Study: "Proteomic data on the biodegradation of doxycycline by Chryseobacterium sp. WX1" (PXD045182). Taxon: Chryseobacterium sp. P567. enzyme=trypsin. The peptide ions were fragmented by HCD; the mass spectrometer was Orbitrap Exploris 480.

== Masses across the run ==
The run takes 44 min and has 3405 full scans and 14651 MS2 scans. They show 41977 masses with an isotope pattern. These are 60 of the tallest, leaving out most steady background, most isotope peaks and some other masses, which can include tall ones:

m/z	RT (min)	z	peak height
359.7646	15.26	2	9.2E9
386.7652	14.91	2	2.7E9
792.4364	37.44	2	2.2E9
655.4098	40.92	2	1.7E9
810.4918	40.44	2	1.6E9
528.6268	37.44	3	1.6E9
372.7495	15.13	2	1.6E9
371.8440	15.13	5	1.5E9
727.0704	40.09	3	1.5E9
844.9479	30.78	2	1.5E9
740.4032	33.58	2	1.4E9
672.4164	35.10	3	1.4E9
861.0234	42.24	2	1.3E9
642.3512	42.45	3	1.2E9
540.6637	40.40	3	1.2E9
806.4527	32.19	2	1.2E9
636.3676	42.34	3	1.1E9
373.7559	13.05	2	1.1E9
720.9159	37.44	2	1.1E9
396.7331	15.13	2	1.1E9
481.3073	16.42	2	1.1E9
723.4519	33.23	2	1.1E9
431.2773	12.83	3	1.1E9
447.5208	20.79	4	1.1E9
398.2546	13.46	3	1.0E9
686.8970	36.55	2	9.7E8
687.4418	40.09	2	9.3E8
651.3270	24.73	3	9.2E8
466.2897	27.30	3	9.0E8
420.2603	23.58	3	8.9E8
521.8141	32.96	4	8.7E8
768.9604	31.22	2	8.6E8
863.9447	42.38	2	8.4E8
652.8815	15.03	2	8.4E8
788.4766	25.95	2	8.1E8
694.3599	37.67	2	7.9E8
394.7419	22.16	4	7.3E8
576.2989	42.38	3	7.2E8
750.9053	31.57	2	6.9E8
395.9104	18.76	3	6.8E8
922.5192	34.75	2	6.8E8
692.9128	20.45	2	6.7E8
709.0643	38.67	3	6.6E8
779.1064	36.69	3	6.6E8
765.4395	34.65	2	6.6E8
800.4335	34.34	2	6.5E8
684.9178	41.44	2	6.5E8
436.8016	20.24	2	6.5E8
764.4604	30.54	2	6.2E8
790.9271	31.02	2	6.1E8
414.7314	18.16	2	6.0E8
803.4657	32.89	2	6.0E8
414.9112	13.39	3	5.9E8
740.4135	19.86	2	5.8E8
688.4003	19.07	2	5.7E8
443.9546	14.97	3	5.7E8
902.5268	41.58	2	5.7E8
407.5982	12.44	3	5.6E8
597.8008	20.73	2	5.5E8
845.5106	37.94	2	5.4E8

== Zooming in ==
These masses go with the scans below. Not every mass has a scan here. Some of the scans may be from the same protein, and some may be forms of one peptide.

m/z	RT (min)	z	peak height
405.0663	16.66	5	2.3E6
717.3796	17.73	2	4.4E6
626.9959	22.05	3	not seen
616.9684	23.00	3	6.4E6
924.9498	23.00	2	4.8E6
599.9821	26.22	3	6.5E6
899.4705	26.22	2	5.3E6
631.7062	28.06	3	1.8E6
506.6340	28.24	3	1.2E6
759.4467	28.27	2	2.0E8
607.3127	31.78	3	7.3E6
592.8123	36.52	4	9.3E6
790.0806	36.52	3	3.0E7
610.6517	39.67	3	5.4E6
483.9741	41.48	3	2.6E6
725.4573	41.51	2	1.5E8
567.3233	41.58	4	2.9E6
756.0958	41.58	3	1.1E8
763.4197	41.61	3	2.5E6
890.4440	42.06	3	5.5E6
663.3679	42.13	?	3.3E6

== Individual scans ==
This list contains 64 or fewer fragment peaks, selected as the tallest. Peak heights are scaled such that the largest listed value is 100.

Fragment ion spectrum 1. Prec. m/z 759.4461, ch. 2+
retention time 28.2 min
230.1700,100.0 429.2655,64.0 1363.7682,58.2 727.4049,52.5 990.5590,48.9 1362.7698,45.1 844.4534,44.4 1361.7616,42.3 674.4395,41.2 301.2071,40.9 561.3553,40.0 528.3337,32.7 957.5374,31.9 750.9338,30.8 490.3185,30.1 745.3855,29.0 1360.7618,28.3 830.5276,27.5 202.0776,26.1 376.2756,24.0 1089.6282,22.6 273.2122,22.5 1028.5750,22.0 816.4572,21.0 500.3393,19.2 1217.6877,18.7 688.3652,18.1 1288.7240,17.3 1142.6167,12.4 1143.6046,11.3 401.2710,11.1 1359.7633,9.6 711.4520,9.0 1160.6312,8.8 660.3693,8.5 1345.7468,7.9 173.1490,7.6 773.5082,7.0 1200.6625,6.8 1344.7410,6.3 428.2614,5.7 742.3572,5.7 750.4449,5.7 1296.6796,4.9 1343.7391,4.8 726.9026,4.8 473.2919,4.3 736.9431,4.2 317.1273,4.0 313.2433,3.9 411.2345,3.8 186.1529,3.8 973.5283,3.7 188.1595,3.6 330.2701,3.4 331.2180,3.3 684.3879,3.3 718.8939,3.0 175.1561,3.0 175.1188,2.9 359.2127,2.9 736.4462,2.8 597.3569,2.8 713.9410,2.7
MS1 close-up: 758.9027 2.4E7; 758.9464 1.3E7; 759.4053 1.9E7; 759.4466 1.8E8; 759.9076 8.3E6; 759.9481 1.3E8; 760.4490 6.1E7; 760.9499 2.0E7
ID: (tmt)-AQVC(cam)GVLANK(tmt), 0.99
Protein: L-lysine-epsilon aminotransferase (EU348_22120, A0A411DTT3, Chryseobacterium indologenes)
Peak labels: tag ion 230.1700, a1 273.2122, b1 301.2071, int(VC(cam)G) 317.1273, y1 376.2756, a2 401.2710, b2 429.2655, y2-NH3 473.2919, y2 490.3185, a3 500.3393, b3 528.3337, y3 561.3553, a4 660.3693, y4 674.4395, b4 688.3652, b5 745.3855, prec-H2O^2 750.4449, prec-NH3^2 750.9338, y5 773.5082, a6 816.4572, y6 830.5276, b6 844.4534, b7 957.5374, y7-NH3 973.5283, y7 990.5590, b8 1028.5750, y8 1089.6282, b9 1142.6167, y9-NH3 1200.6625, y9 1217.6877

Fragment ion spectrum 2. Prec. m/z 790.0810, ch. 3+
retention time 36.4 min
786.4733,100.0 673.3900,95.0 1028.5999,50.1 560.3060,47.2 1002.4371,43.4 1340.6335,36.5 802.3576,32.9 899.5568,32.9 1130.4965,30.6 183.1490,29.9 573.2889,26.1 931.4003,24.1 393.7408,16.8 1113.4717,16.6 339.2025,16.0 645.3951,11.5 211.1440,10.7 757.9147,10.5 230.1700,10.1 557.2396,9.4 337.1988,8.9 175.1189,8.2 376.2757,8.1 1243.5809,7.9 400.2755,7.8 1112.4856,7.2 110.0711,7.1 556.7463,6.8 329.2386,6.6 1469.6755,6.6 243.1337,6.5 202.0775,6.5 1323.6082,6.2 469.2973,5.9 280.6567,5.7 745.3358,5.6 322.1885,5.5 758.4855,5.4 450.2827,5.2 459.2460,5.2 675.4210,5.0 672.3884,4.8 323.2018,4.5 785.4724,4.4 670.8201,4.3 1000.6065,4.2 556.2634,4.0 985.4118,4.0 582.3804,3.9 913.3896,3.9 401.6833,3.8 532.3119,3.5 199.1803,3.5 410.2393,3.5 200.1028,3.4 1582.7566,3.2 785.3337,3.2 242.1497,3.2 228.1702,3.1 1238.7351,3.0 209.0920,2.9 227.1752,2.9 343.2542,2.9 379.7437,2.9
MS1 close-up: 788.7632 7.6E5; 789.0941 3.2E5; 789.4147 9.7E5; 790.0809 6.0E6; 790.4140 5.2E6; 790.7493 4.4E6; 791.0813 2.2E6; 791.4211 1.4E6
ID: (tmt)-VAC(cam)IIIEPIQAEGGDNHFR, 0.99
Protein: L-lysine-epsilon aminotransferase (EU348_22120, A0A411DTT3, Chryseobacterium indologenes)
Peak labels: imm H 110.0711, y1 175.1189, int(PI-CO) 183.1490, int(II-CO) 199.1803, int(QA) 200.1028, int(PI) 211.1440, int(II) 227.1752, tag ion 230.1700, int(IQ) 242.1497, int(IE) 243.1337, y2 322.1885, b1 329.2386, int(PIQ) 339.2025, b2 400.2755, y7^2 401.6833, int(PIQA) 410.2393, y3 459.2460, a3 532.3119, y4-NH3 556.2634, y10-H2O^2 556.7463, y10-NH3^2 557.2396, b3 560.3060, y4 573.2889, a4 645.3951, y12^2 670.8201, b4 673.3900, y6 745.3358, y7-NH3 785.3337, b5 786.4733, y7 802.3576, b6 899.5568, y8-H2O 913.3896, y8 931.4003, y9-NH3 985.4118, a7 1000.6065, y9 1002.4371, b7 1028.5999, y10-H2O 1112.4856, y10-NH3 1113.4717, y10 1130.4965, b9 1238.7351, y11 1243.5809, y12-NH3 1323.6082, y12 1340.6335, y13 1469.6755, y14 1582.7566

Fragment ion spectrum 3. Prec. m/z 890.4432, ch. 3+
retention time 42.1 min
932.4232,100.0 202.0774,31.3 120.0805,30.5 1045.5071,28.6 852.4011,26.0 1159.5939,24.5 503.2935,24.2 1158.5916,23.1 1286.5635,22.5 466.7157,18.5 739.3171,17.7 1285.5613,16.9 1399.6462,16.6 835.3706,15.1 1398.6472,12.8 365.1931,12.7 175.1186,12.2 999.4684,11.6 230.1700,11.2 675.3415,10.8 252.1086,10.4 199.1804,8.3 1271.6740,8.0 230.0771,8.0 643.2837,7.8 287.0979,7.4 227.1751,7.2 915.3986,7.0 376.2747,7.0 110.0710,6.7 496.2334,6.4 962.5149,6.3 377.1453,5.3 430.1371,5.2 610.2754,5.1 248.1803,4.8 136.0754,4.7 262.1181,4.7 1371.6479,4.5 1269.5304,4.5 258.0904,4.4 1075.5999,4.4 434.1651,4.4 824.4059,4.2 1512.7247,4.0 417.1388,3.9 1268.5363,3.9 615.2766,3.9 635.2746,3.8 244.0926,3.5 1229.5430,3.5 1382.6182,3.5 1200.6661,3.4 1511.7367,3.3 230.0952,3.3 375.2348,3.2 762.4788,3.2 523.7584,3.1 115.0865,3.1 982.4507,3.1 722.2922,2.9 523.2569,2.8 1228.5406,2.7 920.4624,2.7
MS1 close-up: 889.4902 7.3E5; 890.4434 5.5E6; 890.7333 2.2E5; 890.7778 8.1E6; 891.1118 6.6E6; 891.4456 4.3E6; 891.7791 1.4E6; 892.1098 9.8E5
ID: NHLMNELFNDGLIILPC(cam)GDQSLR, 0.99
Protein: L-lysine-epsilon aminotransferase (EU348_22120, A0A411DTT3, Chryseobacterium indologenes)
Peak labels: imm H 110.0710, imm F 120.0805, y1 175.1186, int(LI-CO) 199.1804, int(LI) 227.1751, int(ND) 230.0771, int(PC(cam)-CO) 230.0952, int(NE) 244.0926, b2 252.1086, int(PC(cam)) 258.0904, int(FN) 262.1181, int(NDG) 287.0979, b3 365.1931, y3 375.2348, int(FND) 377.1453, int(PC(cam)GD) 430.1371, int(FNDG) 434.1651, y8^2 466.7157, b4 496.2334, y4 503.2935, y9^2 523.2569, y9^2 isotope 523.7584, b5 610.2754, b11^2 643.2837, y6 675.3415, b6-NH3 722.2922, b6 739.3171, a7 824.4059, y7 835.3706, b7 852.4011, y8-NH3 915.3986, y8 932.4232, b8-NH3 982.4507, b8 999.4684, y9 1045.5071, y10 1158.5916, y10 isotope 1159.5939, b10 1228.5406, b10 isotope 1229.5430, b11-NH3 1268.5363, b11-NH3 isotope 1269.5304, y11 1271.6740, b11 1285.5613, b11 isotope 1286.5635, b12 1398.6472, b12 isotope 1399.6462, b13 1511.7367

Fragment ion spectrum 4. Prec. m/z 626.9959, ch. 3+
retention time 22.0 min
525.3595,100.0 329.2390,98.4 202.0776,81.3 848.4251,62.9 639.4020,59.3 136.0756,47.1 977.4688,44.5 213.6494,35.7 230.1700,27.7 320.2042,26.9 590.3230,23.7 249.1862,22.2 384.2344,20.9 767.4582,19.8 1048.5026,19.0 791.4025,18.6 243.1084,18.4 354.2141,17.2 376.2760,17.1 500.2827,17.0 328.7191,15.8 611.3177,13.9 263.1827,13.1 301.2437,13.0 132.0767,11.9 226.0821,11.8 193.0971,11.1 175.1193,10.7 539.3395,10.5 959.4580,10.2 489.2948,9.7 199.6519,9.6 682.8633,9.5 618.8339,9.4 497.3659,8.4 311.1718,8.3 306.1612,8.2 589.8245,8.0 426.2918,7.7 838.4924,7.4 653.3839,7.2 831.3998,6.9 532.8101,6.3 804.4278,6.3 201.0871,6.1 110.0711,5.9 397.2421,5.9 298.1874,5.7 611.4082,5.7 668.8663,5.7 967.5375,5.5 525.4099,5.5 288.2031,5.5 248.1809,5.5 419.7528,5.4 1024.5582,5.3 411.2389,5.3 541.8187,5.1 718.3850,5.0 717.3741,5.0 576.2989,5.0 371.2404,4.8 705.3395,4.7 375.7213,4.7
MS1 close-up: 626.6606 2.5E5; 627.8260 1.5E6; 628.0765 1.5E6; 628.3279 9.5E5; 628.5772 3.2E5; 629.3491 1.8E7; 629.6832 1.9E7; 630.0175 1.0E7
ID: (tmt)-VPVNQAEGYQEM(ox)IR, 0.90
Protein: glycine dehydrogenase (aminomethyl-transferring) (gcvP, A0A411DL98, Chryseobacterium indologenes)
Peak labels: imm Y 136.0756, y1 175.1193, tag ion 230.1700, y2 288.2031, a1 301.2437, int(PVN) 311.1718, b1 329.2390, y3-CH4SO 371.2404, b2 426.2918, a3 497.3659, y4-CH4SO 500.2827, b3 525.3595, a4 611.4082, b4 639.4020, b5 767.4582, y6-CH4SO 791.4025, b6 838.4924, y7-CH4SO 848.4251, b7 967.5375, y8-CH4SO 977.4688, b8 1024.5582, y9-CH4SO 1048.5026

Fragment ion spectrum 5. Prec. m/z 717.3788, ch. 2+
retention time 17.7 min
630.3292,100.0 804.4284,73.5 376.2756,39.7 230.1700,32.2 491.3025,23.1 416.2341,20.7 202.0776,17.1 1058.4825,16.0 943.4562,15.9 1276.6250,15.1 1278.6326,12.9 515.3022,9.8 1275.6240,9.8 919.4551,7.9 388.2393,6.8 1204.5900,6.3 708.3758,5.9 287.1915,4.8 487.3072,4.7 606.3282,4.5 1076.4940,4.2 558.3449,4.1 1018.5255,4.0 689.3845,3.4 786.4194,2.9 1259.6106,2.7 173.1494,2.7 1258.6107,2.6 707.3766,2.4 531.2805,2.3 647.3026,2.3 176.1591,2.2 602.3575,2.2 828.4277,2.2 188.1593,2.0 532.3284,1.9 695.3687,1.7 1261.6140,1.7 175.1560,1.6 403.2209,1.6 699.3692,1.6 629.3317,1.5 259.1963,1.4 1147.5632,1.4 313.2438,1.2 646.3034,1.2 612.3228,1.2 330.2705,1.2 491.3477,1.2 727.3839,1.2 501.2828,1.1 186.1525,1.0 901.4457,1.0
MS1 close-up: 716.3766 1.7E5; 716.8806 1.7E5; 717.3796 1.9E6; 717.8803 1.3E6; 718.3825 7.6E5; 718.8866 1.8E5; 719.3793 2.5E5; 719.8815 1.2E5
ID: (tmt)-GEVDPTDDK(tmt), 0.99
Protein: OmpA family protein (EU348_04355, A0A411DJA8, Chryseobacterium indologenes)
Peak labels: tag ion 230.1700, a1 259.1963, b1 287.1915, y1 376.2756, a2 388.2393, b2 416.2341, a3 487.3072, y2 491.3025, b3 515.3022, y3 606.3282, b4-H2O 612.3228, b4 630.3292, y4 707.3766, prec-H2O^2 708.3758, b5 727.3839, y5-H2O 786.4194, y5 804.4284, b6 828.4277, y6-H2O 901.4457, y6 919.4551, b7 943.4562, y7 1018.5255, b8 1058.4825, y8 1147.5632

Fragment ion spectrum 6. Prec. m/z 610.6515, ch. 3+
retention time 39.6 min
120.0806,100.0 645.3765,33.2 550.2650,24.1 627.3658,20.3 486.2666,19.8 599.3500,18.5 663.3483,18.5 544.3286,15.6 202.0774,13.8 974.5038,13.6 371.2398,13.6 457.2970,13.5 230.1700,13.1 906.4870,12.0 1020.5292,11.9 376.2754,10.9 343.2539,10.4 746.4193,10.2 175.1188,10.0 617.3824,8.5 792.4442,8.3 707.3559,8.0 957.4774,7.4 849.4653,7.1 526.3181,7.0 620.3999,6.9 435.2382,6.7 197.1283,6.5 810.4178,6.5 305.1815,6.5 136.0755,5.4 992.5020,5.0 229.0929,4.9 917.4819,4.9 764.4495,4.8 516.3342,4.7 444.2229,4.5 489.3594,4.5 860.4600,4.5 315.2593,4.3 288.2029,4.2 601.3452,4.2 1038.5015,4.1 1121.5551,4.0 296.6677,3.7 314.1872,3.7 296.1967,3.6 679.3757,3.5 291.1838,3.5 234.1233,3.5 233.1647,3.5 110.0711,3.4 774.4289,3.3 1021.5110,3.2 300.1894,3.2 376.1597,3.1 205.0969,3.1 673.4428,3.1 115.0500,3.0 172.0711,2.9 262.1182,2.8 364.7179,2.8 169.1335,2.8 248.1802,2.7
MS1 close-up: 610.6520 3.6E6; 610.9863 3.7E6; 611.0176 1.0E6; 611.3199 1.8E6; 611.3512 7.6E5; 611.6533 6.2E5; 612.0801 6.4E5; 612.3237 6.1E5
ID: (tmt)-INSTFGGNFIDM(ox)LR, 0.99
Protein: L-lysine-epsilon aminotransferase (EU348_22120, A0A411DTT3, Chryseobacterium indologenes)
Peak labels: int(GG) 115.0500, imm F 120.0806, int(GN) 172.0711, y1 175.1188, int(FG) 205.0969, int(GGN) 229.0929, tag ion 230.1700, int(NF-CO) 234.1233, int(NF) 262.1182, y2 288.2029, a1 315.2593, b1 343.2539, y3-CH4SO 371.2398, int(FGGN) 376.1597, y3 435.2382, b2 457.2970, y4-CH4SO 486.2666, a3 516.3342, b3-H2O 526.3181, b3 544.3286, y4 550.2650, y5-CH4SO 599.3500, a4 617.3824, b4-H2O 627.3658, b4 645.3765, y5 663.3483, y6-CH4SO 746.4193, a5 764.4495, b5-H2O 774.4289, b5 792.4442, y6 810.4178, b6 849.4653, y7-CH4SO 860.4600, b7 906.4870, y8-CH4SO 917.4819, y9-CH4SO 974.5038, b8 1020.5292, y9 1038.5015

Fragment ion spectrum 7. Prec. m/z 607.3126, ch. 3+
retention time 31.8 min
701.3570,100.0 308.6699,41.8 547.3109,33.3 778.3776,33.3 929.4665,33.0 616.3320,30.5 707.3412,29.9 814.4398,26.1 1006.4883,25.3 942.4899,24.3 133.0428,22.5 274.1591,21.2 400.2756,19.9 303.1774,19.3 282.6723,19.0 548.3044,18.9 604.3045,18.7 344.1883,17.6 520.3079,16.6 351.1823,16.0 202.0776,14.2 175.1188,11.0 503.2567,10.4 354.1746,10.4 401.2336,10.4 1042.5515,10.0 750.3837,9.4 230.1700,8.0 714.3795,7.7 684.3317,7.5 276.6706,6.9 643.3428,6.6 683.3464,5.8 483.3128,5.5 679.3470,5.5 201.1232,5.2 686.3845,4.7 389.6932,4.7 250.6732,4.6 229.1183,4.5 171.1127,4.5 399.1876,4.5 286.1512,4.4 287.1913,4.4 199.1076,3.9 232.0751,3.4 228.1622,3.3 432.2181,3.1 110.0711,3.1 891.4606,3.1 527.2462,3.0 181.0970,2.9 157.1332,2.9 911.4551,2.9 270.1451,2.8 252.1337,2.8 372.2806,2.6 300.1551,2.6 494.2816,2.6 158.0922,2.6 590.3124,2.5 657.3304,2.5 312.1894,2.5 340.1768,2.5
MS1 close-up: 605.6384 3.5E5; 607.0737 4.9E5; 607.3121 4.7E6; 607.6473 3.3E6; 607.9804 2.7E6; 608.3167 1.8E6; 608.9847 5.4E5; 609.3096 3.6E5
ID: (tmt)-GLM(ox)C(cam)AIDLPTAEQR, 0.99
Protein: L-lysine-epsilon aminotransferase (EU348_22120, A0A411DTT3, Chryseobacterium indologenes)
Peak labels: imm C(cam) 133.0428, y1-NH3 158.0922, int(PT-CO) 171.1127, y1 175.1188, int(PT-H2O) 181.0970, int(PT) 199.1076, int(ID-CO) 201.1232, int(ID) 229.1183, tag ion 230.1700, int(C(cam)A) 232.0751, y4^2 252.1337, int(PTA) 270.1451, y2-NH3 286.1512, b1 287.1913, int(AID) 300.1551, y2 303.1774, int(LPT) 312.1894, y6^2 351.1823, a2 372.2806, int(PTAE) 399.1876, b2 400.2756, y3 432.2181, b3-CH4SO 483.3128, y4 503.2567, int(PTAEQ) 527.2462, b3 547.3109, y5 604.3045, b4-CH4SO 643.3428, a4 679.3470, y6-H2O 683.3464, y6-NH3 684.3317, y6 701.3570, b4 707.3412, b5-CH4SO 714.3795, a5 750.3837, b5 778.3776, y7 814.4398, b6 891.4606, y8-H2O 911.4551, y8 929.4665, b7-CH4SO 942.4899, b7 1006.4883, y9 1042.5515

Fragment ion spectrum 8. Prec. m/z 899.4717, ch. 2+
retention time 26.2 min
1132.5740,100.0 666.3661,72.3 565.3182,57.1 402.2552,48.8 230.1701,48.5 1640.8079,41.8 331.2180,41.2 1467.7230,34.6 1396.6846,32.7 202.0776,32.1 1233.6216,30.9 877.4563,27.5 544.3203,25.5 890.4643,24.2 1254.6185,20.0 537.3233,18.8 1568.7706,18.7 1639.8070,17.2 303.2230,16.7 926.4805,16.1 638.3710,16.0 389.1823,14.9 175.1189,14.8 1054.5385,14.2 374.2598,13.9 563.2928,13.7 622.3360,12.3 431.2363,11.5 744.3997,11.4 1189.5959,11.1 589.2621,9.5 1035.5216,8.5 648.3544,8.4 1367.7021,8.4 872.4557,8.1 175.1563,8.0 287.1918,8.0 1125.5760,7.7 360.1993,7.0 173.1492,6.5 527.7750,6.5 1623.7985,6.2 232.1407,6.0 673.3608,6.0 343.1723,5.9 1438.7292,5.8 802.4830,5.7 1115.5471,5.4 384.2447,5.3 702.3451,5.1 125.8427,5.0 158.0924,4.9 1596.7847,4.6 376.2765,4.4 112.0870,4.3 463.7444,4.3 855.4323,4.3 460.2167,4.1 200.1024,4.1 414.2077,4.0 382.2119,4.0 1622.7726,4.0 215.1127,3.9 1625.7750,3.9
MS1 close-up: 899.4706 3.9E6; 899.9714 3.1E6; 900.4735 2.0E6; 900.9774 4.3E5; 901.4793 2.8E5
ID: (tmt)-TAYTPYQAEIAQGR, 0.99
Protein: glycine dehydrogenase (aminomethyl-transferring) (gcvP, A0A411DL98, Chryseobacterium indologenes)
Peak labels: imm R-NH3 112.0870, y1-NH3 158.0924, y1 175.1189, int(QA) 200.1024, y2-NH3 215.1127, tag ion 230.1701, y2 232.1407, a1 303.2230, b1 331.2180, y3-NH3 343.1723, y3 360.1993, a2 374.2598, b2-H2O 384.2447, int(PYQ) 389.1823, b2 402.2552, y4-NH3 414.2077, y4 431.2363, int(PYQA) 460.2167, a3 537.3233, y5 544.3203, b3 565.3182, int(PYQAE) 589.2621, a4 638.3710, b4-H2O 648.3544, b4 666.3661, y6 673.3608, int(PYQAEI) 702.3451, y7 744.3997, y8-NH3 855.4323, y8 872.4557, prec-H2O^2 890.4643, b6 926.4805, y9 1035.5216, b7 1054.5385, y10-NH3 1115.5471, b8 1125.5760, y10 1132.5740, y11 1233.6216, b9 1254.6185, b10 1367.7021, y12 1396.6846, b11 1438.7292, y13 1467.7230

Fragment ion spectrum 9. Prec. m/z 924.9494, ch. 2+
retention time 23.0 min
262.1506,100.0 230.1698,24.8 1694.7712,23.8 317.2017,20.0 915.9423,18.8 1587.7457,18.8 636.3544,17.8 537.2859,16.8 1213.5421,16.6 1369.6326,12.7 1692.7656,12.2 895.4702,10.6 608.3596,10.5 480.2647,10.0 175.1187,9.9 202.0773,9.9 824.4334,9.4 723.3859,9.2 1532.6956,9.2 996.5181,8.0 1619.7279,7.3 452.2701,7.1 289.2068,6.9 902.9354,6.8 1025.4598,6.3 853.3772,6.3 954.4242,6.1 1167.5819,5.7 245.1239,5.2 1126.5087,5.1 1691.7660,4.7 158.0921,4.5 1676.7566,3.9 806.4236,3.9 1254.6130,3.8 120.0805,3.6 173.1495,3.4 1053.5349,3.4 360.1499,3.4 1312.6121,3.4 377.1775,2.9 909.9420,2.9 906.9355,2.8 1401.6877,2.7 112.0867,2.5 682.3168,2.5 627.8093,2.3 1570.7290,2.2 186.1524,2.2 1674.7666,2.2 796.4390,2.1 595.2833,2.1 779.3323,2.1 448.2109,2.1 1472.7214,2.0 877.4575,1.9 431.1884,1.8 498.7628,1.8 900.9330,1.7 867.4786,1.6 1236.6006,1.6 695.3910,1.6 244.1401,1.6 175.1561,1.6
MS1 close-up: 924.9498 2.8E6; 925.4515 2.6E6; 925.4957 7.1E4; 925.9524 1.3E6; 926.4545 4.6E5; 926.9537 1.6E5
ID: (tmt)-SYGVSTATGSSFADNR, 0.99
Protein: Peptidase M23 (EU348_19870, A0A411DSK9, Chryseobacterium indologenes)
Peak labels: imm R-NH3 112.0867, imm F 120.0805, y1-NH3 158.0921, y1 175.1187, tag ion 230.1698, a1 289.2068, b1 317.2017, a2 452.2701, b2 480.2647, b3 537.2859, a4 608.3596, b4 636.3544, a5 695.3910, b5 723.3859, y7-NH3 779.3323, a6 796.4390, b6-H2O 806.4236, b6 824.4334, y8 853.3772, a7 867.4786, b7-H2O 877.4575, b7 895.4702, prec-H2O^2 915.9423, y9 954.4242, b8 996.5181, y10 1025.4598, b9 1053.5349, y11 1126.5087, y12 1213.5421, y13 1312.6121, y14 1369.6326, y15 1532.6956, b15 1674.7666

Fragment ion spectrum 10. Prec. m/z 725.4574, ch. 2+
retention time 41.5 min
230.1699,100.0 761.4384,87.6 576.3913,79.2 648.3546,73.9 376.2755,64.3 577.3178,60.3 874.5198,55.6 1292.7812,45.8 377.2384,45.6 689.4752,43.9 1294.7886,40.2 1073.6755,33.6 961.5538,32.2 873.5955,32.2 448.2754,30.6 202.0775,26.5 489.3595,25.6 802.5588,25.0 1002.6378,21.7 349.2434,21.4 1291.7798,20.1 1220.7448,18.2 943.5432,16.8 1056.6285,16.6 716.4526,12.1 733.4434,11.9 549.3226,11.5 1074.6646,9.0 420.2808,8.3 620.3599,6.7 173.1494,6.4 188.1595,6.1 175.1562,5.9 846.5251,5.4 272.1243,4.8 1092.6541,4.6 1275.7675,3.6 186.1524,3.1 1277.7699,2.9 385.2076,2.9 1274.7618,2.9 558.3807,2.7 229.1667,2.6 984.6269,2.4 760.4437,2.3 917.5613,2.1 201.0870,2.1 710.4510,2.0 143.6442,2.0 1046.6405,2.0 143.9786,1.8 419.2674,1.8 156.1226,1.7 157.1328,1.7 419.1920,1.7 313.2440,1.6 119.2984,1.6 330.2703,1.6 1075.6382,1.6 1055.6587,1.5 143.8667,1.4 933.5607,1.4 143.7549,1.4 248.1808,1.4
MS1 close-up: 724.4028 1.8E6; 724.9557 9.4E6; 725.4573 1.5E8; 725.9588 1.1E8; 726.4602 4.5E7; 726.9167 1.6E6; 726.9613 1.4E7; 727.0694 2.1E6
ID: (tmt)-FAEALISIK(tmt), 0.99
Protein: glycine dehydrogenase (aminomethyl-transferring) (gcvP, A0A411DL98, Chryseobacterium indologenes)
Peak labels: int(AE) 201.0870, tag ion 230.1699, int(AEA) 272.1243, a1 349.2434, y1 376.2755, b1 377.2384, int(AEAL) 385.2076, a2 420.2808, b2 448.2754, y2 489.3595, a3 549.3226, y3-H2O 558.3807, y3 576.3913, b3 577.3178, a4 620.3599, b4 648.3546, y4 689.4752, prec-H2O^2 716.4526, a5 733.4434, b5 761.4384, y5 802.5588, a6 846.5251, y6 873.5955, b6 874.5198, a7 933.5607, b7-H2O 943.5432, b7 961.5538, y7-H2O 984.6269, y7 1002.6378, y8-H2O 1055.6587, b8-H2O 1056.6285, y8 1073.6755

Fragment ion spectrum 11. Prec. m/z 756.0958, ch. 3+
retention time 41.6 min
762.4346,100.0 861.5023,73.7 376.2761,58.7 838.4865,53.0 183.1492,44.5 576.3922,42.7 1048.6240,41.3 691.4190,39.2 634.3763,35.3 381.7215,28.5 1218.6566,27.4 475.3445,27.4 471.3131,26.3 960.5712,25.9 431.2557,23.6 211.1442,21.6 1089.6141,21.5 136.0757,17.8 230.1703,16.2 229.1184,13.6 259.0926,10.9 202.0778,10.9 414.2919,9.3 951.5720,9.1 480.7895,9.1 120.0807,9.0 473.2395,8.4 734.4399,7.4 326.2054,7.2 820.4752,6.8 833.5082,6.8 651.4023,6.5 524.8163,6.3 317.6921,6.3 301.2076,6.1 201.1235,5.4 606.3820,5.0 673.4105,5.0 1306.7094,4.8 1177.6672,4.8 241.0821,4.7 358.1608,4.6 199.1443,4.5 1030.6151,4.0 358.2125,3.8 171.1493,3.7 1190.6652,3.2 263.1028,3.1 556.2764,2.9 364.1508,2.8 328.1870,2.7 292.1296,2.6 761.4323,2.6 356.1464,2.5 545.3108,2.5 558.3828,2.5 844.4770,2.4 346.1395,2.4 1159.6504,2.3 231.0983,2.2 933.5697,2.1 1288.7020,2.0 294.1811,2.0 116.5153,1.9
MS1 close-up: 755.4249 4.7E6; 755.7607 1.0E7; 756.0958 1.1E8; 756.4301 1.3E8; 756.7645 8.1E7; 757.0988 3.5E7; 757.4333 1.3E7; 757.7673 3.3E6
ID: (tmt)-ALGYQVVEEPIFDTVK(tmt), 0.99
Protein: glycine dehydrogenase (aminomethyl-transferring) (gcvP, A0A411DL98, Chryseobacterium indologenes)
Peak labels: imm F 120.0807, imm Y 136.0757, int(VV-CO) 171.1493, int(PI-CO) 183.1492, int(VV) 199.1443, int(TV) 201.1235, int(PI) 211.1442, int(VE) 229.1184, tag ion 230.1703, int(EE-CO) 231.0983, int(EE-H2O) 241.0821, int(EE) 259.0926, int(FD) 263.1028, int(YQ) 292.1296, b1 301.2076, int(VVE) 328.1870, int(FDT-H2O) 346.1395, int(EEP) 356.1464, int(VEE) 358.1608, int(PIF) 358.2125, int(FDT) 364.1508, y1 376.2761, b2 414.2919, b3 471.3131, int(PIFD) 473.2395, y2 475.3445, y7^2 524.8163, y3-H2O 558.3828, y3 576.3922, a4 606.3820, b4 634.3763, y4-H2O 673.4105, y4 691.4190, a5 734.4399, b5 762.4346, y5-H2O 820.4752, a6 833.5082, y5 838.4865, b6-NH3 844.4770, b6 861.5023, y6-H2O 933.5697, y6 951.5720, b7 960.5712, y7-H2O 1030.6151, y7 1048.6240, b8 1089.6141, y8-H2O 1159.6504, y8 1177.6672, a9 1190.6652, b9 1218.6566, y9-H2O 1288.7020, y9 1306.7094

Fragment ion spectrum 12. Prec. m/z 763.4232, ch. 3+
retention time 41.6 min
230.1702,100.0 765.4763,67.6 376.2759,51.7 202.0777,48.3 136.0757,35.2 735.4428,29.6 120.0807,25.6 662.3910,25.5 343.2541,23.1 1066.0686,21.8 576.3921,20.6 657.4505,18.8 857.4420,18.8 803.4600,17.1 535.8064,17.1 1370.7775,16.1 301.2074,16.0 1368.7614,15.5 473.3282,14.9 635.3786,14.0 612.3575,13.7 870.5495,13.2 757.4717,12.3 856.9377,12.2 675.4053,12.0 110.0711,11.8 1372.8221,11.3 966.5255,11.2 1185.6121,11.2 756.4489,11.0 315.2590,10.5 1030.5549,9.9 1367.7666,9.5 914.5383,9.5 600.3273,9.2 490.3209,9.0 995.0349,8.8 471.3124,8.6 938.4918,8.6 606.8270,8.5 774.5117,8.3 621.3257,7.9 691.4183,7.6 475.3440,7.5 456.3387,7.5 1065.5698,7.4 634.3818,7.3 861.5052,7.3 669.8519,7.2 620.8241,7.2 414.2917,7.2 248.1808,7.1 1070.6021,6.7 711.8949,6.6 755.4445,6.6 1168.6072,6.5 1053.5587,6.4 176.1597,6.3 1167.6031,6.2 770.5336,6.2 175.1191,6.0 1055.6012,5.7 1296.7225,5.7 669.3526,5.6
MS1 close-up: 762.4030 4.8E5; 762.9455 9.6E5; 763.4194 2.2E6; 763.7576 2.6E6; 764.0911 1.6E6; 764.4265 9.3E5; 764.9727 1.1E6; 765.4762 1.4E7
ID: unidentified

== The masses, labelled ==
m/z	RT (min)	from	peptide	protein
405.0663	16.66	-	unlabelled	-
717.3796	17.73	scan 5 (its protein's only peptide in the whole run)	(tmt)-GEVDPTDDK(tmt)	OmpA family protein (A0A411DJA8) (rests on one peptide)
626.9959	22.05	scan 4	(tmt)-VPVNQAEGYQEM(ox)IR	gcvP
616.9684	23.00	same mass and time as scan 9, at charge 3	(tmt)-SYGVSTATGSSFADNR	Peptidase M23 (A0A411DSK9)
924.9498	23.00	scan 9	(tmt)-SYGVSTATGSSFADNR	Peptidase M23 (A0A411DSK9)
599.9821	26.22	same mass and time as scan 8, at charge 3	(tmt)-TAYTPYQAEIAQGR	gcvP
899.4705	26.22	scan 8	(tmt)-TAYTPYQAEIAQGR	gcvP
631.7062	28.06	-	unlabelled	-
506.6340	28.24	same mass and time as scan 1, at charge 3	(tmt)-AQVC(cam)GVLANK(tmt)	L-lysine-epsilon aminotransferase (A0A411DTT3)
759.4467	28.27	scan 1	(tmt)-AQVC(cam)GVLANK(tmt)	L-lysine-epsilon aminotransferase (A0A411DTT3)
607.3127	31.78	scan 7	(tmt)-GLM(ox)C(cam)AIDLPTAEQR	L-lysine-epsilon aminotransferase (A0A411DTT3)
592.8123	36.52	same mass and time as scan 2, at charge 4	(tmt)-VAC(cam)IIIEPIQAEGGDNHFR	L-lysine-epsilon aminotransferase (A0A411DTT3)
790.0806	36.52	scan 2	(tmt)-VAC(cam)IIIEPIQAEGGDNHFR	L-lysine-epsilon aminotransferase (A0A411DTT3)
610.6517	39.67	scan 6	(tmt)-INSTFGGNFIDM(ox)LR	L-lysine-epsilon aminotransferase (A0A411DTT3)
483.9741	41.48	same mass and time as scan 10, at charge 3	(tmt)-FAEALISIK(tmt)	gcvP
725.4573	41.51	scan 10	(tmt)-FAEALISIK(tmt)	gcvP
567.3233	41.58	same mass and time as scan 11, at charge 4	(tmt)-ALGYQVVEEPIFDTVK(tmt)	gcvP
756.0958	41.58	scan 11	(tmt)-ALGYQVVEEPIFDTVK(tmt)	gcvP
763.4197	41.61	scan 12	unlabelled	-
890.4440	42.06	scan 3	NHLMNELFNDGLIILPC(cam)GDQSLR	L-lysine-epsilon aminotransferase (A0A411DTT3)
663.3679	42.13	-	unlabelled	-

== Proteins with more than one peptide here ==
- Scans 1, 2, 3, 6 and 7: 5 peptides of L-lysine-epsilon aminotransferase (EU348_22120, A0A411DTT3, Chryseobacterium indologenes). These scans cover residues 224-242, 294-303, 320-333 and 379-415 of its 441 residues.
- Scans 4, 8, 10 and 11: 4 peptides of glycine dehydrogenase (aminomethyl-transferring) (gcvP, A0A411DL98, Chryseobacterium indologenes). These scans cover residues 102-115, 373-388, 531-544 and 863-871 of its 952 residues.